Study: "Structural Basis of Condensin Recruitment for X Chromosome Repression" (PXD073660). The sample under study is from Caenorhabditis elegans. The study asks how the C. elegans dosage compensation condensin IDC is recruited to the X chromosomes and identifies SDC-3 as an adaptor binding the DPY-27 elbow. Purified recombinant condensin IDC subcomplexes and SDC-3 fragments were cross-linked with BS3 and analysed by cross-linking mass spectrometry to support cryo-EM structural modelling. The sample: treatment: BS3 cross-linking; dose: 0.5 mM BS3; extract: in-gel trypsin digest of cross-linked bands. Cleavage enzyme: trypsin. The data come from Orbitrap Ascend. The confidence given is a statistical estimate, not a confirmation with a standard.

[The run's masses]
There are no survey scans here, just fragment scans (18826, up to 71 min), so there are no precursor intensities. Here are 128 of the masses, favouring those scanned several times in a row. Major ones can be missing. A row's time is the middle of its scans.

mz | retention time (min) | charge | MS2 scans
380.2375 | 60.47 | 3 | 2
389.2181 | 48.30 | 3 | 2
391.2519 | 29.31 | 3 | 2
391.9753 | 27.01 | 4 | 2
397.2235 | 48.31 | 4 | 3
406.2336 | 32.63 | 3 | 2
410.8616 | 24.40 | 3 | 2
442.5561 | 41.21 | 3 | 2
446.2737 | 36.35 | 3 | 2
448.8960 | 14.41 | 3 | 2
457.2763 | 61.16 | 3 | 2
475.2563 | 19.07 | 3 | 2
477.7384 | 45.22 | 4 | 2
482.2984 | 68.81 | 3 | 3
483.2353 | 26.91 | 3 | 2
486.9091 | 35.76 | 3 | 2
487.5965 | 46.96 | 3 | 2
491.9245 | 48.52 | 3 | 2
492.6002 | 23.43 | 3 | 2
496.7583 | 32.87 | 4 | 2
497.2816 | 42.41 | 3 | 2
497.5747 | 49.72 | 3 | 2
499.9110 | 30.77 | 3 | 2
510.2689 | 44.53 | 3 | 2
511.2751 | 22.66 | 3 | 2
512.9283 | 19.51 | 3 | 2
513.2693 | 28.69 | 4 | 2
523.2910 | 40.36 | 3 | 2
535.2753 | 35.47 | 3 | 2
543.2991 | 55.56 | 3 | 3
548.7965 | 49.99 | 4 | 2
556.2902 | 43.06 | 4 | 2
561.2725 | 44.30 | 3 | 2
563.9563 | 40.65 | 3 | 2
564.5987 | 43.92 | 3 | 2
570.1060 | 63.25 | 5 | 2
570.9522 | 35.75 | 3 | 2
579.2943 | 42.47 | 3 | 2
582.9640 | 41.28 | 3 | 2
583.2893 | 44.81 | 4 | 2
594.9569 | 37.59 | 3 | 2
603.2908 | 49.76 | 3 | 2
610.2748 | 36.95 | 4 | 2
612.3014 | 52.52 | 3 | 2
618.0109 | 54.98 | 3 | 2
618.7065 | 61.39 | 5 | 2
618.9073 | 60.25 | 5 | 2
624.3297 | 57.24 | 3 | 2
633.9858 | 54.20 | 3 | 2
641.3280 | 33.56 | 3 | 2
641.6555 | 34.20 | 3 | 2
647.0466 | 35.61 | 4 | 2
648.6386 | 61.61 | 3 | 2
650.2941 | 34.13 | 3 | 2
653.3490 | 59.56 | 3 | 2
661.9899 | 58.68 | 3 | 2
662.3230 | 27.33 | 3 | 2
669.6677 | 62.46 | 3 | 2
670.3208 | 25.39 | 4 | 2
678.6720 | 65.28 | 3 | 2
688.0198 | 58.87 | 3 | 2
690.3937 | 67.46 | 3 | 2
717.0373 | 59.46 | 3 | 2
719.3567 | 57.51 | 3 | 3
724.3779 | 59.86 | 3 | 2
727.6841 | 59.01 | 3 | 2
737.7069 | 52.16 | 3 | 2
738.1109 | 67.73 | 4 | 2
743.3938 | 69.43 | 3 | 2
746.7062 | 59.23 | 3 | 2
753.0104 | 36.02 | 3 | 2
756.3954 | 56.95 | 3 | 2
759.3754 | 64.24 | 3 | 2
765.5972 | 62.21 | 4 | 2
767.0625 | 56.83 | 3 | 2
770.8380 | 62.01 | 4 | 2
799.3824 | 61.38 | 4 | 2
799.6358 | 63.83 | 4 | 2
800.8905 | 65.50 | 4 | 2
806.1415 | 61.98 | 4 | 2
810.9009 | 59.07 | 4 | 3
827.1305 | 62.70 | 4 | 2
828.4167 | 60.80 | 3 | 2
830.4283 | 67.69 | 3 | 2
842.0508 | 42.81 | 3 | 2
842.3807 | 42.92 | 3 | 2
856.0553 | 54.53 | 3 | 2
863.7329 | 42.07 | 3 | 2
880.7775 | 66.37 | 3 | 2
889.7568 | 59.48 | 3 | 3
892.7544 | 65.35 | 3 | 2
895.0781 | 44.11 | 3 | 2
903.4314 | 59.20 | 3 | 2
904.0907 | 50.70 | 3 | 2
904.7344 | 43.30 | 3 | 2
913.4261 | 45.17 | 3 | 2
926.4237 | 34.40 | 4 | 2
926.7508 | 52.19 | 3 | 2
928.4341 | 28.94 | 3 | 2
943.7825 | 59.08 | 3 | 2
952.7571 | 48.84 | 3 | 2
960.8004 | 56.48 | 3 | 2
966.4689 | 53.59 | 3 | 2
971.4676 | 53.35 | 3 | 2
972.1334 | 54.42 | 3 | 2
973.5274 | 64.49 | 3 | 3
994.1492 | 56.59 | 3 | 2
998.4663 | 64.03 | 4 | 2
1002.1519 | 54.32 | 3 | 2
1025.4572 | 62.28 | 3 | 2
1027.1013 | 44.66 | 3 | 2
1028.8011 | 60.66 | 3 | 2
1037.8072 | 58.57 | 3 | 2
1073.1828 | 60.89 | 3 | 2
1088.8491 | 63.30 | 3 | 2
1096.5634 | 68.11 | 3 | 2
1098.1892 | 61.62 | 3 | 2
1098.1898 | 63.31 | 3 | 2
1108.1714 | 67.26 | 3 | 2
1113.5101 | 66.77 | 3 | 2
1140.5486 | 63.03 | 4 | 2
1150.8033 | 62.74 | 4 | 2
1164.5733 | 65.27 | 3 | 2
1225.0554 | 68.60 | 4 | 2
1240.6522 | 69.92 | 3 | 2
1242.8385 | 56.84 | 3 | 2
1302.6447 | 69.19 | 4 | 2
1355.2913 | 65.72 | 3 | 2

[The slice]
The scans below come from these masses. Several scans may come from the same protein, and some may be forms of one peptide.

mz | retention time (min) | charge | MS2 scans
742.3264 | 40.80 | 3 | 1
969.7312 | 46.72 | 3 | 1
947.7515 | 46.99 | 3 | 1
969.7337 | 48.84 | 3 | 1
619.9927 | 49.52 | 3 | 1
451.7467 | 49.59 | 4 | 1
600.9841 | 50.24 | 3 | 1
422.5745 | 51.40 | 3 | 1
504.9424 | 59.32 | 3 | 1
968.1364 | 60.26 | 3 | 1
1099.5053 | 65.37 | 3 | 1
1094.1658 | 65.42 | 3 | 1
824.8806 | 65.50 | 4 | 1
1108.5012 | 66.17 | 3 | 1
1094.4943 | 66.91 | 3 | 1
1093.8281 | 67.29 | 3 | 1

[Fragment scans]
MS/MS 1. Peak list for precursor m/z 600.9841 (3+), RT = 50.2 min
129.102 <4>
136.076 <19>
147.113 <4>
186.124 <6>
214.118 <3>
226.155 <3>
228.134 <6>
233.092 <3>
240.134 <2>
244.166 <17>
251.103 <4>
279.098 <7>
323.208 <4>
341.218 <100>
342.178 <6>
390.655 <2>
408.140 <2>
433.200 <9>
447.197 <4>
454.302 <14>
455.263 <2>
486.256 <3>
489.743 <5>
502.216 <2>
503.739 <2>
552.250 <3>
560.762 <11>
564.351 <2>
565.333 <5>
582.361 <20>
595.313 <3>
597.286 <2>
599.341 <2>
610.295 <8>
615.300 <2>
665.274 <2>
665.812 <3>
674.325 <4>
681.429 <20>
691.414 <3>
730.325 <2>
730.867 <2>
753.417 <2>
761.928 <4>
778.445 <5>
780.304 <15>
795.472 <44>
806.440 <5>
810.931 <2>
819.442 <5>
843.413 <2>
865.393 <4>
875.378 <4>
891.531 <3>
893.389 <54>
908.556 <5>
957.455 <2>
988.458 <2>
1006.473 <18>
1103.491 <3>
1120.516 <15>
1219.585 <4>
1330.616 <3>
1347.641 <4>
Matched peaks: 341.218 (y3); 893.389 (b7); 795.472 (y7); 582.361 (y5); 681.429 (y6); 136.076 (imm Y); 1006.473 (b8); 244.166 (y2); 780.304 (b6); 1120.516 (b9); 454.302 (y4); 560.762 (b9²⁺); 610.295 (b10²⁺); 279.098 (b2); 342.178 (int. NVQ); 228.134 (int. LN); 186.124 (int. NV-CO); 908.556 (y8); 778.445 (y7-NH3); 819.442 (y14²⁺); 565.333 (y5-NH3); 129.102 (y1-H2O); 147.113 (y1); 875.378 (b7-H2O); 447.197 (b7²⁺); 1219.585 (b10); 323.208 (y3-H2O); 865.393 (a7); 251.103 (a2); 674.325 (b11²⁺); 1347.641 (b11); 761.928 (y13²⁺); 552.250 (b9-NH3²⁺); 1103.491 (b9-NH3); 665.812 (b11-NH3²⁺); 226.155 (y2-H2O); 891.531 (y8-NH3); 1330.616 (b11-NH3); 595.313 (prec-NH3³⁺); 486.256 (int. KEDL); 214.118 (int. NV); 502.216 (int. DEKE); 730.867 (b12²⁺); 390.655 (b6²⁺); 503.739 (b8²⁺); 455.263 (int. LNVQ); 810.931 (y14-NH3²⁺); 408.140 (b3); 753.417 (y13-NH3²⁺); 665.274 (b5); 988.458 (b8-H2O)
Proposed peptides:
1. YDEKEDLLNVQIPPK, 0.99
From: Chromosome condensation protein dpy-27 (dpy-27, P48996)

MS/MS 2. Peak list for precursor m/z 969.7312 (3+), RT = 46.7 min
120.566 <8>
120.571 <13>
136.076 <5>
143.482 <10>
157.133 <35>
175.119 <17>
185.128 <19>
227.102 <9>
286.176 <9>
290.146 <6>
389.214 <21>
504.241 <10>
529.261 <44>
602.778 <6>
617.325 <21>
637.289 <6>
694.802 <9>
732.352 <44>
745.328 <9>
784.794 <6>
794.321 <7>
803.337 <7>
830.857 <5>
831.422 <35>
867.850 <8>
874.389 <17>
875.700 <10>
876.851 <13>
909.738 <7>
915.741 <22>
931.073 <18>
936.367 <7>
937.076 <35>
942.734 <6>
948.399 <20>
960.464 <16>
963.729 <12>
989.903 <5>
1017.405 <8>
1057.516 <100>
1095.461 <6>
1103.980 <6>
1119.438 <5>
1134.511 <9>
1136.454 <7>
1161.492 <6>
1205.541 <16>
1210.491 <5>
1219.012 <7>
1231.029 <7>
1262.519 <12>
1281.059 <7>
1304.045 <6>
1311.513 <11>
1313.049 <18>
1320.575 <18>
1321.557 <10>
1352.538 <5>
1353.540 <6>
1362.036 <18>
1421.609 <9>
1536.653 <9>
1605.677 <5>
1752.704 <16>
Matched peaks: 1057.516 (y9); 732.352 (y6); 529.261 (y9²⁺); 831.422 (y7); 157.133 (a2); 937.076 (prec-H3PO4³⁺); 617.325 (y5); 389.214 (y3); 948.399 (prec-CH4SO³⁺); 185.128 (b2); 1362.036 (y23²⁺); 1320.575 (b12); 1313.049 (y23-H3PO4²⁺); 175.119 (y1); 874.389 (b8); 960.464 (y8); 1752.704 (b16-H3PO4); 1205.541 (b11); 876.851 (b16-H3PO4²⁺); 963.729 (prec-H2O³⁺); 1262.519 (y22-H3PO4²⁺); 1311.513 (y22²⁺); 504.241 (y4); 1536.653 (b14); 227.102 (int. PE); 286.176 (b3); 1421.609 (b13); 694.802 (y12-H3PO4²⁺); 745.328 (y13-H3PO4²⁺); 1134.511 (b10); 1017.405 (y17²⁺); 803.337 (b15-H3PO4²⁺); 1219.012 (y21-H3PO4²⁺); 794.321 (y13²⁺); 290.146 (y2); 637.289 (y11-H3PO4²⁺); 1353.540 (y11-H2O); 1103.980 (y19-H3PO4²⁺); 602.778 (y10²⁺); 1161.492 (y20-H3PO4²⁺); 1095.461 (y18²⁺); 1605.677 (b15-H3PO4); 1210.491 (y20²⁺); 989.903 (b18-H3PO4²⁺); 136.076 (imm Y)
Proposed peptides:
1. ALTSDDDRPYADTDS(ph)M(ox)PEVDLDVDR, 0.98
From: Chromosome condensation protein dpy-27 (dpy-27, P48996)

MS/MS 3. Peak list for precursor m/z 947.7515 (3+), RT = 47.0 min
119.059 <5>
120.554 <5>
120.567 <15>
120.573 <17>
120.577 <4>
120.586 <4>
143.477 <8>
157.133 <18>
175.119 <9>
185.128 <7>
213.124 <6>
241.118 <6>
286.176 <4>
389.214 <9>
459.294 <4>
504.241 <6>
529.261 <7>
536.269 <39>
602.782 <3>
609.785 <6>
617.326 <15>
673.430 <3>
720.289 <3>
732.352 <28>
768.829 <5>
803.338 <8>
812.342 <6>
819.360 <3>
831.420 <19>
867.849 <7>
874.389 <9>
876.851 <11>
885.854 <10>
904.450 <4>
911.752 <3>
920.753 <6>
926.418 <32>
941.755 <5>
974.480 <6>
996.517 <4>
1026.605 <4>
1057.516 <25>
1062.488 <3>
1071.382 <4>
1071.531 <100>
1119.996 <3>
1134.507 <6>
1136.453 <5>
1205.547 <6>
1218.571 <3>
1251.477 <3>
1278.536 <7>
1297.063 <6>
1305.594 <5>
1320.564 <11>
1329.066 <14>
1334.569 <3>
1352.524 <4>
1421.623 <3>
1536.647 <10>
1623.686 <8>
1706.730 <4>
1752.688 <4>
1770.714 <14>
Against scan 2, the neutral mass is about 65.94 Da lighter. Shared peaks include scan 2's b13, b14, y1, y3, y4, y5, y6 and y7. Shifted by that mass, divided by the ion's charge: that scan's y18²⁺ to 1062.488, y22²⁺ to 1278.536, y23²⁺ to 1329.066.
Matched peaks: 1071.531 (y9); 536.269 (y9²⁺); 926.418 (prec-CH4SO³⁺); 732.352 (y6); 831.420 (y7); 157.133 (a2); 617.326 (y5); 1329.066 (y23²⁺); 1770.714 (b16); 1320.564 (b12); 876.851 (b16-H2O²⁺); 885.854 (b16²⁺); 1536.647 (b14); 175.119 (y1); 389.214 (y3); 874.389 (b8); 803.338 (b15-H2O²⁺); 1623.686 (b15); 1278.536 (y22²⁺); 185.128 (b2); 1134.507 (b10); 1297.063 (y23-CH4SO²⁺); 812.342 (b15²⁺); 213.124 (int. PE(me)-CO); 609.785 (y10²⁺); 241.118 (int. PE(me)); 974.480 (y8); 1205.547 (b11); 504.241 (y4); 941.755 (prec-H2O³⁺); 768.829 (b14²⁺); 1305.594 (y11); 286.176 (b3); 1752.688 (b16-H2O); 1119.996 (y19²⁺); 1062.488 (y18²⁺); 1421.623 (b13); 1218.571 (y10)
Proposed peptides:
1. ALTSDDDRPYADTDSM(ox)PE(me)VDLDVDR, 0.90
From: Chromosome condensation protein dpy-27 (dpy-27, P48996)

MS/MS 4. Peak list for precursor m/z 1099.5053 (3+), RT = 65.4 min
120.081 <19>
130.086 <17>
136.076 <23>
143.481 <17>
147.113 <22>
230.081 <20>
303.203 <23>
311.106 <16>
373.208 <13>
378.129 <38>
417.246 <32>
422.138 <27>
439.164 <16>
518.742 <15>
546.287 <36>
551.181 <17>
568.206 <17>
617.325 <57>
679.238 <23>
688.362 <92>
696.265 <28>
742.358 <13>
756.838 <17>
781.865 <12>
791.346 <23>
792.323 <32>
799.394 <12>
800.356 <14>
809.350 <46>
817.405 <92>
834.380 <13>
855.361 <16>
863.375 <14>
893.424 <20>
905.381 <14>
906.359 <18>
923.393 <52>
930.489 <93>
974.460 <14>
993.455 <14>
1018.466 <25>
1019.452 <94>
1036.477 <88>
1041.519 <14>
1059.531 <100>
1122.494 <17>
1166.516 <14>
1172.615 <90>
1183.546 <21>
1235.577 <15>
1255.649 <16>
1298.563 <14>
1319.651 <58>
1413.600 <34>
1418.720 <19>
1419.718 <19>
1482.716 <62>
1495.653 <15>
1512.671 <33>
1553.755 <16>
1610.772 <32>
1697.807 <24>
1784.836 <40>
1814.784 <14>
Matched peaks: 1059.531 (y10); 1019.452 (b8-NH3); 930.489 (y9); 688.362 (y7); 817.405 (y8); 1172.615 (y11); 1036.477 (b8); 1482.716 (y13); 1319.651 (y12); 617.325 (y6); 923.393 (b7); 809.350 (b6); 1784.836 (y17); 378.129 (int. FDD); 546.287 (y5); 1413.600 (b11); 1512.671 (b12); 417.246 (y4); 792.323 (b6-NH3); 1610.772 (y15); 696.265 (b5); 422.138 (b3-NH3); 1018.466 (b8-H2O); 1697.807 (y16); 679.238 (b5-NH3); 136.076 (imm Y); 791.346 (b6-H2O); 303.203 (y3); 147.113 (y1); 1183.546 (b9); 1419.718 (y13-CH4SO M+1); 120.081 (imm F); 1418.720 (y13-CH4SO); 906.359 (b7-NH3); 1122.494 (y21-NH3²⁺); 551.181 (b4-NH3); 568.206 (b4); 130.086 (y1-NH3); 311.106 (int. YM(ox)); 1255.649 (y12-CH4SO); 1553.755 (y14); 439.164 (b3); 1235.577 (y23-H2O²⁺); 1495.653 (b12-NH3); 1814.784 (b16); 1298.563 (b10); 905.381 (b7-H2O); 1041.519 (y10-H2O); 1166.516 (b9-NH3); 799.394 (y8-H2O)
Proposed peptides:
1. QYM(ox)EQLNIFDDVSSGAYM(ox)LELEAAENGVK, 0.99
From: Chromosome condensation protein dpy-27 (dpy-27, P48996)

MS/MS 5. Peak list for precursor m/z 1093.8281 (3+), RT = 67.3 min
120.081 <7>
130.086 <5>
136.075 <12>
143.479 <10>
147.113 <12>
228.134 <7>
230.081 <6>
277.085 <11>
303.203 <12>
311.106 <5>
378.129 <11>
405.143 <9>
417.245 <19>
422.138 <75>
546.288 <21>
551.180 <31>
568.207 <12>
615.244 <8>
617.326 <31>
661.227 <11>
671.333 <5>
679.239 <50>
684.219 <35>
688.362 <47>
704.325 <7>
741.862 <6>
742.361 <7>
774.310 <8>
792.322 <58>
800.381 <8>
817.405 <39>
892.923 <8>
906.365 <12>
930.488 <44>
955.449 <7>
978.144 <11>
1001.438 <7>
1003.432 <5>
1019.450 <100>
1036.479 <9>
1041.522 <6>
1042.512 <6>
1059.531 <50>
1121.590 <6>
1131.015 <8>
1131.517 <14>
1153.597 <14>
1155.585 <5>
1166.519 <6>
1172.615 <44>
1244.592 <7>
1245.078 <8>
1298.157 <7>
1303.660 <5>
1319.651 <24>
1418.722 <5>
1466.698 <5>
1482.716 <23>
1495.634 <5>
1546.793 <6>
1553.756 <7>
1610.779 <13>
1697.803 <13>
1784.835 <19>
Against scan 4, the neutral mass is about 17.03 Da lighter. Shared peaks include scan 4's y10, y11, y12, y13, y14, y15, y16 and y17. Moved by the same mass: scan 4's b3 to 422.138, b4 to 551.180, b5 to 679.239, b6 to 792.322, b7 to 906.365.
Matched peaks: 1019.450 (b8); 422.138 (b3); 792.322 (b6); 679.239 (b5); 1059.531 (y10); 688.362 (y7); 930.488 (y9); 1172.615 (y11); 817.405 (y8); 551.180 (b4); 617.326 (y6); 1319.651 (y12); 1482.716 (y13); 546.288 (y5); 1784.835 (y17); 417.245 (y4); 1131.517 (y21²⁺ M+1); 1697.803 (y16); 1610.779 (y15); 136.075 (imm Y); 568.207 (int. YM(ox)EQ); 906.365 (b7); 303.203 (y3); 147.113 (y1); 661.227 (b5-H2O); 277.085 (int. M(ox)E); 378.129 (int. FDD); 405.143 (int. M(ox)EQ); 800.381 (y8-NH3); 1131.015 (y21²⁺); 615.244 (b5-CH4SO); 774.310 (b6-H2O); 892.923 (y17²⁺); 1001.438 (b8-H2O); 228.134 (int. LN); 955.449 (b8-CH4SO); 742.361 (y13²⁺ M+1); 120.081 (imm F); 1553.756 (y14); 741.862 (y13²⁺); 1041.522 (y10-H2O); 1042.512 (y10-NH3); 1166.519 (b9); 1155.585 (y11-NH3); 311.106 (int. YM(ox)); 1418.722 (y13-CH4SO); 1495.634 (b12); 130.086 (y1-NH3); 671.333 (y7-NH3)
Proposed peptides:
1. (pyro)-QYM(ox)EQLNIFDDVSSGAYM(ox)LELEAAENGVK, 0.99
From: Chromosome condensation protein dpy-27 (dpy-27, P48996)

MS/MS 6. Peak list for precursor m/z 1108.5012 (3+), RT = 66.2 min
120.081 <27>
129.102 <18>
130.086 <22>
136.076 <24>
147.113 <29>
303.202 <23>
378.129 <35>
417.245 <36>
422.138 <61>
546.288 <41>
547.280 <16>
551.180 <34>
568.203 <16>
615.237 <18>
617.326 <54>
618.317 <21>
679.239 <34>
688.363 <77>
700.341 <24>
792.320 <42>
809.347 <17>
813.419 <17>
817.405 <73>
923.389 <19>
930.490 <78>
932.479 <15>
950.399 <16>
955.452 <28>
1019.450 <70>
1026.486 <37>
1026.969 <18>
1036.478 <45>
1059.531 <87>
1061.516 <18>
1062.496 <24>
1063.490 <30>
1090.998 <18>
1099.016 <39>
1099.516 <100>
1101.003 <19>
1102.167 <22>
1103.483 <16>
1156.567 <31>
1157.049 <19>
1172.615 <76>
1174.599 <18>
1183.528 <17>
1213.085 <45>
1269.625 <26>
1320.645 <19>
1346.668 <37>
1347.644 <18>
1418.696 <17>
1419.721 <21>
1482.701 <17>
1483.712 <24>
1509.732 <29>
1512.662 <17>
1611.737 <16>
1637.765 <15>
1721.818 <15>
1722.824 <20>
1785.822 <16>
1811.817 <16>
Matched peaks: -
Proposed peptides: no confident match

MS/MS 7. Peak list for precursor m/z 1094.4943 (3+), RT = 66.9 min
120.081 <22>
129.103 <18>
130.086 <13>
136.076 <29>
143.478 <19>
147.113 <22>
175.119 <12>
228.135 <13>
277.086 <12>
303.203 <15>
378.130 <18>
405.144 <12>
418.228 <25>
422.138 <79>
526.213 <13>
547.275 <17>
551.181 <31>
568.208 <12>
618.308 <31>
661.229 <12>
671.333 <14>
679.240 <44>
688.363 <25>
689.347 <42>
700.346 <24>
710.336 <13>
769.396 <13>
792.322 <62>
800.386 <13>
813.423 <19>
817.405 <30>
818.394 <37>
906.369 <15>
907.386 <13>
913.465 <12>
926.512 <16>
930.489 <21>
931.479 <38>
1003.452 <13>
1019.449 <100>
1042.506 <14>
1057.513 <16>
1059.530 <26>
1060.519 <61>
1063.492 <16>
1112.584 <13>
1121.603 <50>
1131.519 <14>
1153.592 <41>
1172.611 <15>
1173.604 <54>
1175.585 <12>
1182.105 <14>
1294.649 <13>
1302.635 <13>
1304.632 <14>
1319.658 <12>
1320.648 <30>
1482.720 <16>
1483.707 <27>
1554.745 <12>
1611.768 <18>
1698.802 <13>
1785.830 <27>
Matched peaks: 1060.519 (y10); 1173.604 (y11); 689.347 (y7); 931.479 (y9); 818.394 (y8); 618.308 (y6); 1320.648 (y12); 136.076 (imm Y); 1785.830 (y17); 1483.707 (y13); 418.228 (y4); 147.113 (y1); 120.081 (imm F); 129.103 (y1-H2O); 378.130 (int. FDD); 1611.768 (y15); 547.275 (y5); 303.203 (y3); 671.333 (y7-H2O); 1042.506 (y10-H2O); 1131.519 (y21²⁺); 228.135 (int. LN); 1003.452 (b8-NH3); 1698.802 (y16); 130.086 (y1-NH3); 1302.635 (y12-H2O); 800.386 (y8-H2O); 1554.745 (y14); 913.465 (y9-H2O)
Proposed peptides:
1. QYMEQLNIFDDVSSGAYM(ox)LELEAAEN(deam)GVK, 0.70
2. QYM(ox)EQLNIFDDVSSGAYMLELEAAEN(deam)GVK, 0.20
Same sequence; the site is what is uncertain.
From: Chromosome condensation protein dpy-27 (dpy-27, P48996)

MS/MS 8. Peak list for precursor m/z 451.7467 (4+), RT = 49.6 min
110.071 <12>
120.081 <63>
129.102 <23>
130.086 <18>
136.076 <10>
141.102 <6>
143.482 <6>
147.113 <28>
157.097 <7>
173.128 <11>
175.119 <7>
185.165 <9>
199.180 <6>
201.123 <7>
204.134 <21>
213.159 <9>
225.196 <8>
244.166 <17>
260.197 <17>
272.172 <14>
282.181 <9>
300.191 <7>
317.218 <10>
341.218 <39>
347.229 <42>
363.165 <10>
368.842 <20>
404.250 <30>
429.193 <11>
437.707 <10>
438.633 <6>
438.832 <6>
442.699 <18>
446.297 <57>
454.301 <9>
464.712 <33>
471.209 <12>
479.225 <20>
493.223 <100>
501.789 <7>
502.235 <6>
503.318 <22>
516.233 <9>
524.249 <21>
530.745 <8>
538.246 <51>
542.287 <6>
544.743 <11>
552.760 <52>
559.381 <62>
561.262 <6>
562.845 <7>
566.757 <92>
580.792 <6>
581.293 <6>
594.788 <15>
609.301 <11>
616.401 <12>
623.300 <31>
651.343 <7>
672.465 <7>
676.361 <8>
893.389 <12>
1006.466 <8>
Matched peaks: 341.218 (y3); 147.113 (y1); 129.102 (y1-H2O); 130.086 (y1-NH3); 244.166 (y2); 893.389 (b7); 136.076 (imm Y); 454.301 (y4); 1006.466 (b8)
Proposed peptides:
1. YDEKEDLLNVQIPPK picked at isotope +3, 0.80
From: Chromosome condensation protein dpy-27 (dpy-27, P48996), if the peptide is right

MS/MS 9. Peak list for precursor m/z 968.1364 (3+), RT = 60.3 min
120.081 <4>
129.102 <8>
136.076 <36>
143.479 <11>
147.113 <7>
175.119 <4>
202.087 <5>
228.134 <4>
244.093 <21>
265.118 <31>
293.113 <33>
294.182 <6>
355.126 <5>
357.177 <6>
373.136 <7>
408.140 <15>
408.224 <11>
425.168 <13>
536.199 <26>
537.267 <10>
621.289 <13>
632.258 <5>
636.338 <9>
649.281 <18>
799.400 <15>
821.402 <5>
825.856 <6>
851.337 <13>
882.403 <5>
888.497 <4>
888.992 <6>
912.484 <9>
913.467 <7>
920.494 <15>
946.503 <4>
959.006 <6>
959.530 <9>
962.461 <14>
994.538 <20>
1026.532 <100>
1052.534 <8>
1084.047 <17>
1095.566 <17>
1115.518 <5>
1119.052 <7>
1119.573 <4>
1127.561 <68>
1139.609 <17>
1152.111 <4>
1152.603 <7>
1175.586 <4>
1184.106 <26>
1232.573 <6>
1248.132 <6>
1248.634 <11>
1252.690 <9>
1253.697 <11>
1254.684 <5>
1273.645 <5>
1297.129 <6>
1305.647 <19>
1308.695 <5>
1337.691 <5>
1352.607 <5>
Matched peaks: 1026.532 (y8); 1127.561 (y19²⁺); 136.076 (imm Y); 293.113 (b2); 265.118 (a2); 536.199 (b4); 1184.106 (y20²⁺); 244.093 (int. DQ); 1305.647 (y22²⁺); 649.281 (b5); 1084.047 (y18²⁺); 1095.566 (y19-CH4SO²⁺); 1139.609 (y9); 799.400 (y6); 408.140 (b3); 920.494 (y15²⁺); 962.461 (prec-NH3³⁺); 621.289 (a5); 851.337 (b7); 1253.697 (y10 M+1); 408.224 (y3); 1248.634 (y21²⁺ M+1); 537.267 (y4); 912.484 (y7); 636.338 (y5); 1252.690 (y10); 129.102 (y1-H2O); 1119.052 (y19-NH3²⁺); 1152.603 (y20-CH4SO²⁺ M+1); 147.113 (y1); 373.136 (int. EDQ); 294.182 (y2); 1297.129 (y22-NH3²⁺); 825.856 (b14²⁺); 1248.132 (y21²⁺); 357.177 (int. DQI); 888.992 (y15-CH4SO²⁺ M+1); 355.126 (int. EDQ-H2O); 1273.645 (y22-CH4SO²⁺); 882.403 (b15²⁺); 632.258 (b5-NH3); 1152.111 (y20-CH4SO²⁺); 888.497 (y15-CH4SO²⁺); 228.134 (int. LN); 1175.586 (y20-NH3²⁺); 120.081 (imm F)
Proposed peptides:
1. YEDQISDPDGNRM(ox)IILNIYVENFK, 0.99
From: Chromosome condensation protein dpy-27 (dpy-27, P48996)

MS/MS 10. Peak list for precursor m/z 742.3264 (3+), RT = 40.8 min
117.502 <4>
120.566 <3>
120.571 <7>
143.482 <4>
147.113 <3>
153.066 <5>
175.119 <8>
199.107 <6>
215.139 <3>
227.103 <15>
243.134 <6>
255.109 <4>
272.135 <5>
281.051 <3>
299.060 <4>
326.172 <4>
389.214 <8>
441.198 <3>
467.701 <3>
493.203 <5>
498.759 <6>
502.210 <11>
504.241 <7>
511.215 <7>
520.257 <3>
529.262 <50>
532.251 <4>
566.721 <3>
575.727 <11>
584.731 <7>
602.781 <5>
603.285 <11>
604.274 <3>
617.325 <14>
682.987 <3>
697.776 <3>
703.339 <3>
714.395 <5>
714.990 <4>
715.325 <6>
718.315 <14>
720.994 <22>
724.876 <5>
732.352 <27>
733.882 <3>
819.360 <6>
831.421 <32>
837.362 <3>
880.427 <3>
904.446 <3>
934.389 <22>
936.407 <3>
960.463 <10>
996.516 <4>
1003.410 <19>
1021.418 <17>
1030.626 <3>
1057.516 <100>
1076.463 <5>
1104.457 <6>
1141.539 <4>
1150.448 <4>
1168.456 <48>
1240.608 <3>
Relative to scan 3, the neutral mass is about 616.28 Da lighter. The peaks in common include that scan's y1, y3, y4, y5, y6 and y7.
Matched peaks: 1057.516 (y9); 529.262 (y9²⁺); 1168.456 (b10); 831.421 (y7); 732.352 (y6); 934.389 (b8); 720.994 (prec-CH4SO³⁺); 1003.410 (b9-H2O); 1021.418 (b9); 227.103 (int. PE); 617.325 (y5); 718.315 (b6); 603.285 (b5); 502.210 (b9-H2O²⁺); 575.727 (b10-H2O²⁺); 960.463 (y8); 389.214 (y3); 175.119 (y1); 504.241 (y4); 511.215 (b9²⁺); 584.731 (b10²⁺); 715.325 (y6-NH3); 1104.457 (b10-CH4SO); 819.360 (b7); 199.107 (int. PE-CO); 602.781 (y10²⁺); 272.135 (b2); 326.172 (int. PEV); 1150.448 (b10-H2O); 255.109 (b2-NH3); 532.251 (b4); 467.701 (b8²⁺); 520.257 (y9-H2O²⁺); 441.198 (int. PEVD); 697.776 (b12²⁺)
Proposed peptides:
1. DRPYADTDSM(ox)PEVDLDVDR, 0.99
From: Chromosome condensation protein dpy-27 (dpy-27, P48996)

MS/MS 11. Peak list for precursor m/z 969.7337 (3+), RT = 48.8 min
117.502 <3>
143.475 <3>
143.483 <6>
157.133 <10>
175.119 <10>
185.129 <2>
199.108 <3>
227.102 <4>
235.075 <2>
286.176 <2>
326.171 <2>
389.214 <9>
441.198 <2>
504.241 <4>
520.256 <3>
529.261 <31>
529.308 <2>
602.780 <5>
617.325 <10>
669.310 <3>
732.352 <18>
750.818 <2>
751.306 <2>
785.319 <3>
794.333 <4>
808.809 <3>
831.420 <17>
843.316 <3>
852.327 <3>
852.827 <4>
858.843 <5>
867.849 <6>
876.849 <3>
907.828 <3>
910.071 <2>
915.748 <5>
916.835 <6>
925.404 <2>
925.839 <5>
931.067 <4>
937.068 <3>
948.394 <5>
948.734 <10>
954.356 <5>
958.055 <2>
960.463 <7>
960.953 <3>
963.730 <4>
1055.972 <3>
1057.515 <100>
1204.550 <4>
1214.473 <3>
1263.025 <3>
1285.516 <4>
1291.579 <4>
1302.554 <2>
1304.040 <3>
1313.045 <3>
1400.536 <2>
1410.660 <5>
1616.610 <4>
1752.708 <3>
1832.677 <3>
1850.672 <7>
The same precursor as scan 2, but 2 min later. A modification may sit on another residue here, which would move the fragments between the two sites. The peaks in common include scan 2's y4, y5, y6, y7, y8, y9, y9²⁺ and y10²⁺.
Matched peaks: 1057.515 (y9); 529.261 (y9²⁺); 732.352 (y6); 831.420 (y7); 157.133 (a2); 948.734 (prec-CH4SO³⁺ M+1); 175.119 (y1); 617.325 (y5); 389.214 (y3); 960.463 (y8); 1850.672 (b16); 916.835 (b16-H2O²⁺); 954.356 (b8); 925.839 (b16²⁺); 602.780 (y10²⁺); 948.394 (prec-CH4SO³⁺); 504.241 (y4); 227.102 (int. PE); 1204.550 (y10); 1291.579 (y11); 963.730 (prec-H2O³⁺); 1616.610 (b14); 852.827 (b15²⁺ M+1); 1285.516 (b11); 843.316 (b15-H2O²⁺); 937.068 (prec-H3PO4³⁺); 852.327 (b15²⁺); 1832.677 (b16-H2O); 1214.473 (b10); 1752.708 (b16-H3PO4); 520.256 (y9-H2O²⁺); 1313.045 (y23-H3PO4²⁺); 876.849 (b16-H3PO4²⁺); 199.108 (int. PE-CO); 669.310 (int. PEVDLD); 808.809 (b14²⁺); 1302.554 (b12-H3PO4); 185.129 (b2); 1400.536 (b12); 326.171 (int. PEV); 286.176 (b3); 441.198 (int. PEVD); 235.075 (int. SM(ox))
Proposed peptides:
1. ALTS(ph)DDDRPYADTDSM(ox)PEVDLDVDR, 0.90
2. ALT(ph)SDDDRPYADTDSM(ox)PEVDLDVDR, 0.05
Same sequence; the site is what is uncertain.
From: Chromosome condensation protein dpy-27 (dpy-27, P48996)

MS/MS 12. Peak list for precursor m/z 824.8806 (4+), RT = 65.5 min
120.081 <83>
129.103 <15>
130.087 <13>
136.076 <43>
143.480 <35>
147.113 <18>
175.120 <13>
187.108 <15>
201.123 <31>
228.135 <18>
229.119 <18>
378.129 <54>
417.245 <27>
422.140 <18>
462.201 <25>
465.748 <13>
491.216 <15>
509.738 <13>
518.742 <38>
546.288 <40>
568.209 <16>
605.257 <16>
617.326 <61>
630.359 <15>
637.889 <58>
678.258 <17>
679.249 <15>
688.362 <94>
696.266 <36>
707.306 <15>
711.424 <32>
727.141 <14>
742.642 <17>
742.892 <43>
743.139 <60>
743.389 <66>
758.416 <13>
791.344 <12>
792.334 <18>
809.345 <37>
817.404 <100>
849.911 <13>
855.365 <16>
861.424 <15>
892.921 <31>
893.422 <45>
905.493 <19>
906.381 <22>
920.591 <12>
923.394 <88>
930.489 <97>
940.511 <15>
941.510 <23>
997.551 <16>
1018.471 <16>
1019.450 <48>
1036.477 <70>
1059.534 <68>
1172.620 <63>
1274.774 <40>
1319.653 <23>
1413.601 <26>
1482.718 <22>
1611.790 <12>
The same neutral mass as scan 4, in a different charge state and at about the same time. Shared peaks include that scan's y6, y7, y8, y9, y10, y11, y12 and y13.
Matched peaks: 817.404 (y8); 930.489 (y9); 688.362 (y7); 923.394 (b7); 120.081 (imm F); 1036.477 (b8); 1059.534 (y10); 1172.620 (y11); 617.326 (y6); 378.129 (int. FDD); 1019.450 (b8-NH3); 893.422 (y17²⁺ M+1); 136.076 (imm Y); 546.288 (y5); 809.345 (b6); 696.266 (b5); 892.921 (y17²⁺); 417.245 (y4); 1413.601 (b11); 1319.653 (y12); 1482.718 (y13); 228.135 (int. LN); 147.113 (y1); 422.140 (b3-NH3); 678.258 (b5-H2O); 1018.471 (b8-H2O); 568.209 (b4); 129.103 (y1-H2O); 491.216 (int. IFDD); 187.108 (int. VS); 130.087 (y1-NH3); 465.748 (y9²⁺); 791.344 (b6-H2O)
Proposed peptides:
1. QYM(ox)EQLNIFDDVSSGAYM(ox)LELEAAENGVK, 0.99
From: Chromosome condensation protein dpy-27 (dpy-27, P48996)

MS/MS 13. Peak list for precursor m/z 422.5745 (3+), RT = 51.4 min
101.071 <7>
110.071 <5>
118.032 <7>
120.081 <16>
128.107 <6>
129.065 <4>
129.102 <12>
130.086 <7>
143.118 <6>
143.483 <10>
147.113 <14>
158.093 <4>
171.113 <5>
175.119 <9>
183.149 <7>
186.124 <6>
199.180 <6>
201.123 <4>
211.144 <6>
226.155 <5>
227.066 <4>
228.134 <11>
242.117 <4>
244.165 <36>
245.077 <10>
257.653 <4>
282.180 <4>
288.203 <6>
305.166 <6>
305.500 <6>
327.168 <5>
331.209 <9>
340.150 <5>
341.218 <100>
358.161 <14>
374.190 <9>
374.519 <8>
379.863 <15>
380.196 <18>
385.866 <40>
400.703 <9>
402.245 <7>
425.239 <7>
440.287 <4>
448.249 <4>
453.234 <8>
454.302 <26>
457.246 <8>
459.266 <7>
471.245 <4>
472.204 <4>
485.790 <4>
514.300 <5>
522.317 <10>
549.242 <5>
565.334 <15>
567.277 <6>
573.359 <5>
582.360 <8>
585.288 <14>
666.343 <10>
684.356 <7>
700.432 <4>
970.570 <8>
Against scan 1, the neutral mass is about 535.23 Da lighter. The peaks in common include scan 1's y1, y2, y3, y4 and y5. Shifted by that mass: that scan's b6 to 245.077 (b2 here), b7 to 358.161 (b3 here), b8 to 471.245 (b4 here), b9 to 585.288 (b5 here), b10 to 684.356 (b6 here).
Matched peaks: 341.218 (y3); 244.165 (y2); 454.302 (y4); 565.334 (y5-NH3); 358.161 (b3); 147.113 (y1); 585.288 (b5); 129.102 (y1-H2O); 228.134 (int. LN); 666.343 (b6-H2O); 245.077 (b2); 582.360 (y5); 453.234 (b4-H2O); 684.356 (b6); 130.086 (y1-NH3); 183.149 (int. IP-CO); 101.071 (imm Q); 567.277 (b5-H2O); 211.144 (int. IP); 340.150 (b3-H2O); 171.113 (y3²⁺); 226.155 (y2-H2O); 471.245 (b4); 227.066 (b2-H2O); 440.287 (int. LLNV)
Proposed peptides:
1. EDLLNVQIPPK, 0.99
From: Chromosome condensation protein dpy-27 (dpy-27, P48996)

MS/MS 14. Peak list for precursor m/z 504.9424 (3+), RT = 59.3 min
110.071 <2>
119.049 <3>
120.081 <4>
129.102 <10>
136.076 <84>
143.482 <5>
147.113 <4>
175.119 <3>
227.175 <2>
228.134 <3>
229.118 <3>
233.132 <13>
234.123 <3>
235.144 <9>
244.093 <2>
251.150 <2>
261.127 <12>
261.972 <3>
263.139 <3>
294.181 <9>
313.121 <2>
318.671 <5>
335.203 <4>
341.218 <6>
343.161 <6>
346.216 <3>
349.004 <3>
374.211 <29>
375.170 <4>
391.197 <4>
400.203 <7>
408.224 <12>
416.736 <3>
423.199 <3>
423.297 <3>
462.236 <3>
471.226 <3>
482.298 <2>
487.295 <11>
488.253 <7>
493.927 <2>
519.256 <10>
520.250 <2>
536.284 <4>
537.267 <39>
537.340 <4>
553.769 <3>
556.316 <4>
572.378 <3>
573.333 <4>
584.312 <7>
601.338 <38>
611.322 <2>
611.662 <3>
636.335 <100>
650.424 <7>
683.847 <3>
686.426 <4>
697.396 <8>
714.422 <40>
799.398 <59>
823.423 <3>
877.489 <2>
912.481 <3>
Compared with scan 9, the neutral mass is about 1389.58 Da lighter. Recurring here: that scan's y1, y2, y3, y4, y5, y6 and y7.
Matched peaks: 636.335 (y5); 136.076 (imm Y); 799.398 (y6); 714.422 (b6); 537.267 (y4); 601.338 (b5); 374.211 (b3); 233.132 (a2); 261.127 (b2); 408.224 (y3); 487.295 (b4); 519.256 (y4-H2O); 129.102 (y1-H2O); 294.181 (y2); 235.144 (int. YV-CO); 697.396 (b6-NH3); 400.203 (y6²⁺); 650.424 (b6-CH4SO); 584.312 (b5-NH3); 343.161 (int. VEN); 341.218 (int. ILN); 318.671 (y5²⁺); 537.340 (b5-CH4SO); 120.081 (imm F); 686.426 (a6); 391.197 (y3-NH3); 147.113 (y1); 229.118 (int. VE); 346.216 (a3); 263.139 (int. YV); 912.481 (y7); 423.297 (b4-CH4SO); 228.134 (int. LN); 227.175 (int. II); 877.489 (b7); 244.093 (int. EN)
Proposed peptides:
1. M(ox)IILNIYVENFK, 0.99
From: Chromosome condensation protein dpy-27 (dpy-27, P48996)

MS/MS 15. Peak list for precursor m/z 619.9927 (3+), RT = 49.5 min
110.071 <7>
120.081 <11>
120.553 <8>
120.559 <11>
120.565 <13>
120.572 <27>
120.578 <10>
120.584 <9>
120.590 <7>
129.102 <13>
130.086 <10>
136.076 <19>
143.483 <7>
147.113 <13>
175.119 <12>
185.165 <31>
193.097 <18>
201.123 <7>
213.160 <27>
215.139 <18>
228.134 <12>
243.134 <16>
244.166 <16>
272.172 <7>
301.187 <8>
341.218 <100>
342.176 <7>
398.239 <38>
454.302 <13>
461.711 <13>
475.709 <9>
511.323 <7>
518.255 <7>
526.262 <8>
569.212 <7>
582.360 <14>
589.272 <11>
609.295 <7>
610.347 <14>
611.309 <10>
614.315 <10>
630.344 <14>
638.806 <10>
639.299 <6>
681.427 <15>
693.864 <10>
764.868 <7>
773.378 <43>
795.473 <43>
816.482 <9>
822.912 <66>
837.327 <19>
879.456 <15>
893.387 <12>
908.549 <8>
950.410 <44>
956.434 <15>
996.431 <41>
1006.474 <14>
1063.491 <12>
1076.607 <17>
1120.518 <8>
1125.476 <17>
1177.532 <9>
Matched peaks: 341.218 (y3); 950.410 (b7); 795.473 (y7); 398.239 (y7²⁺); 837.327 (b6); 136.076 (imm Y); 244.166 (y2); 681.427 (y6); 582.360 (y5); 454.302 (y4); 129.102 (y1-H2O); 147.113 (y1); 1063.491 (b8); 589.272 (b9²⁺); 638.806 (b10²⁺); 614.315 (prec-NH3³⁺); 130.086 (y1-NH3); 475.709 (b7²⁺); 1177.532 (b9); 908.549 (y8); 511.323 (y9²⁺); 342.176 (int. NVQ)
Proposed peptides:
1. YDEK(cam)EDLLNVQIPPK, 0.25
2. YD(cam)EKEDLLNVQIPPK, 0.10
3. (cam)-YDEKEDLLNVQIPPK, 0.10
4. YDEKED(cam)LLNVQIPPK, 0.10
Same sequence; the site is what is uncertain.
From: Chromosome condensation protein dpy-27 (dpy-27, P48996), if the peptide is right

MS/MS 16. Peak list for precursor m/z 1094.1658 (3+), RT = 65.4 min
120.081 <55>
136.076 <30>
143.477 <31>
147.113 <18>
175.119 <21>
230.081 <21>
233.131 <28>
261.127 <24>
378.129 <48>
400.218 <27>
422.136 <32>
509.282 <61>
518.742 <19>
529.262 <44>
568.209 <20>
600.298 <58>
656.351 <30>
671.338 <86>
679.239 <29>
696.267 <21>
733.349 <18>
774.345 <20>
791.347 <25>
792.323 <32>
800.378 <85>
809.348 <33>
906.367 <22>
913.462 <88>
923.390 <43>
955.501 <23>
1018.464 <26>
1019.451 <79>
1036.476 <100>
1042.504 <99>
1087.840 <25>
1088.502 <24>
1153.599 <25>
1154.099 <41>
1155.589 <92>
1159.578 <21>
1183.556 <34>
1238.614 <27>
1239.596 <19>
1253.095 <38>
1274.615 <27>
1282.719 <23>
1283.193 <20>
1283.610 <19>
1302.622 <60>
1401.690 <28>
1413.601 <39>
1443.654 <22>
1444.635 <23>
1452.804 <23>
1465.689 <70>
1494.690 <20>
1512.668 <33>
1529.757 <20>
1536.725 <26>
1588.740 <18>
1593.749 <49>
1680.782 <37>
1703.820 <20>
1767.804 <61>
Relative to scan 12, the neutral mass is about 16.02 Da lighter. The peaks in common include scan 12's b4, b5, b6, b7, b8, b11 and y1.
Matched peaks: 1036.476 (b8); 1042.504 (y10-NH3); 1155.589 (y11-NH3); 913.462 (y9-NH3); 671.338 (y7-NH3); 800.378 (y8-NH3); 1019.451 (b8-NH3); 600.298 (y6-NH3); 120.081 (imm F); 378.129 (int. FDD); 529.262 (y5-NH3); 923.390 (b7); 1413.601 (b11); 1183.556 (b9); 809.348 (b6); 1512.668 (b12); 792.323 (b6-NH3); 422.136 (b3-NH3); 136.076 (imm Y); 679.239 (b5-NH3); 400.218 (y4-NH3); 1018.464 (b8-H2O); 791.347 (b6-H2O); 1088.502 (prec-NH3³⁺); 906.367 (b7-NH3); 696.267 (b5); 568.209 (b4); 147.113 (y1)
Proposed peptides:
1. QYM(ox)EQLNIFDDVSSGAYMLELEAAENGVK, 0.90
From: Chromosome condensation protein dpy-27 (dpy-27, P48996)

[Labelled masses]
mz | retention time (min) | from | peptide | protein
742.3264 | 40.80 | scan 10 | DRPYADTDSM(ox)PEVDLDVDR | dpy-27
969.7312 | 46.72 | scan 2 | ALTSDDDRPYADTDS(ph)M(ox)PEVDLDVDR | dpy-27
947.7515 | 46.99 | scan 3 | ALTSDDDRPYADTDSM(ox)PE(me)VDLDVDR | dpy-27
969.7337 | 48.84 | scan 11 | ALTS(ph)DDDRPYADTDSM(ox)PEVDLDVDR (site uncertain) | dpy-27
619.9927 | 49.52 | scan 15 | YDEK(cam)EDLLNVQIPPK (only a guess) | dpy-27, if the peptide is right
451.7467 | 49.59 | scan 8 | YDEKEDLLNVQIPPK picked at isotope +3 (uncertain) | dpy-27, if the peptide is right
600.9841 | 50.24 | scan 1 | YDEKEDLLNVQIPPK | dpy-27
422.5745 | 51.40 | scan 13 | EDLLNVQIPPK | dpy-27
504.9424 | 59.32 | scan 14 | M(ox)IILNIYVENFK | dpy-27
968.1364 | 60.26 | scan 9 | YEDQISDPDGNRM(ox)IILNIYVENFK | dpy-27
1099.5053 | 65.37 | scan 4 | QYM(ox)EQLNIFDDVSSGAYM(ox)LELEAAENGVK | dpy-27
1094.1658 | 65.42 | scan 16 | QYM(ox)EQLNIFDDVSSGAYMLELEAAENGVK | dpy-27
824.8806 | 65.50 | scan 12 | QYM(ox)EQLNIFDDVSSGAYM(ox)LELEAAENGVK | dpy-27
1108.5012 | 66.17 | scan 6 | unlabelled | -
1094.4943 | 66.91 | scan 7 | QYMEQLNIFDDVSSGAYM(ox)LELEAAEN(deam)GVK (site uncertain) | dpy-27
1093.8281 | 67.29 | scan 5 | (pyro)-QYM(ox)EQLNIFDDVSSGAYM(ox)LELEAAENGVK | dpy-27

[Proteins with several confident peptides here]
- Scans 1, 2, 3, 4, 5, 7, 9, 10, 11, 12, 13, 14 and 16: 7 peptides of Chromosome condensation protein dpy-27 (dpy-27, P48996). These scans cover residues 8-32 and 35-102 of its 1469 residues. Scans 8 and 15 may belong here too.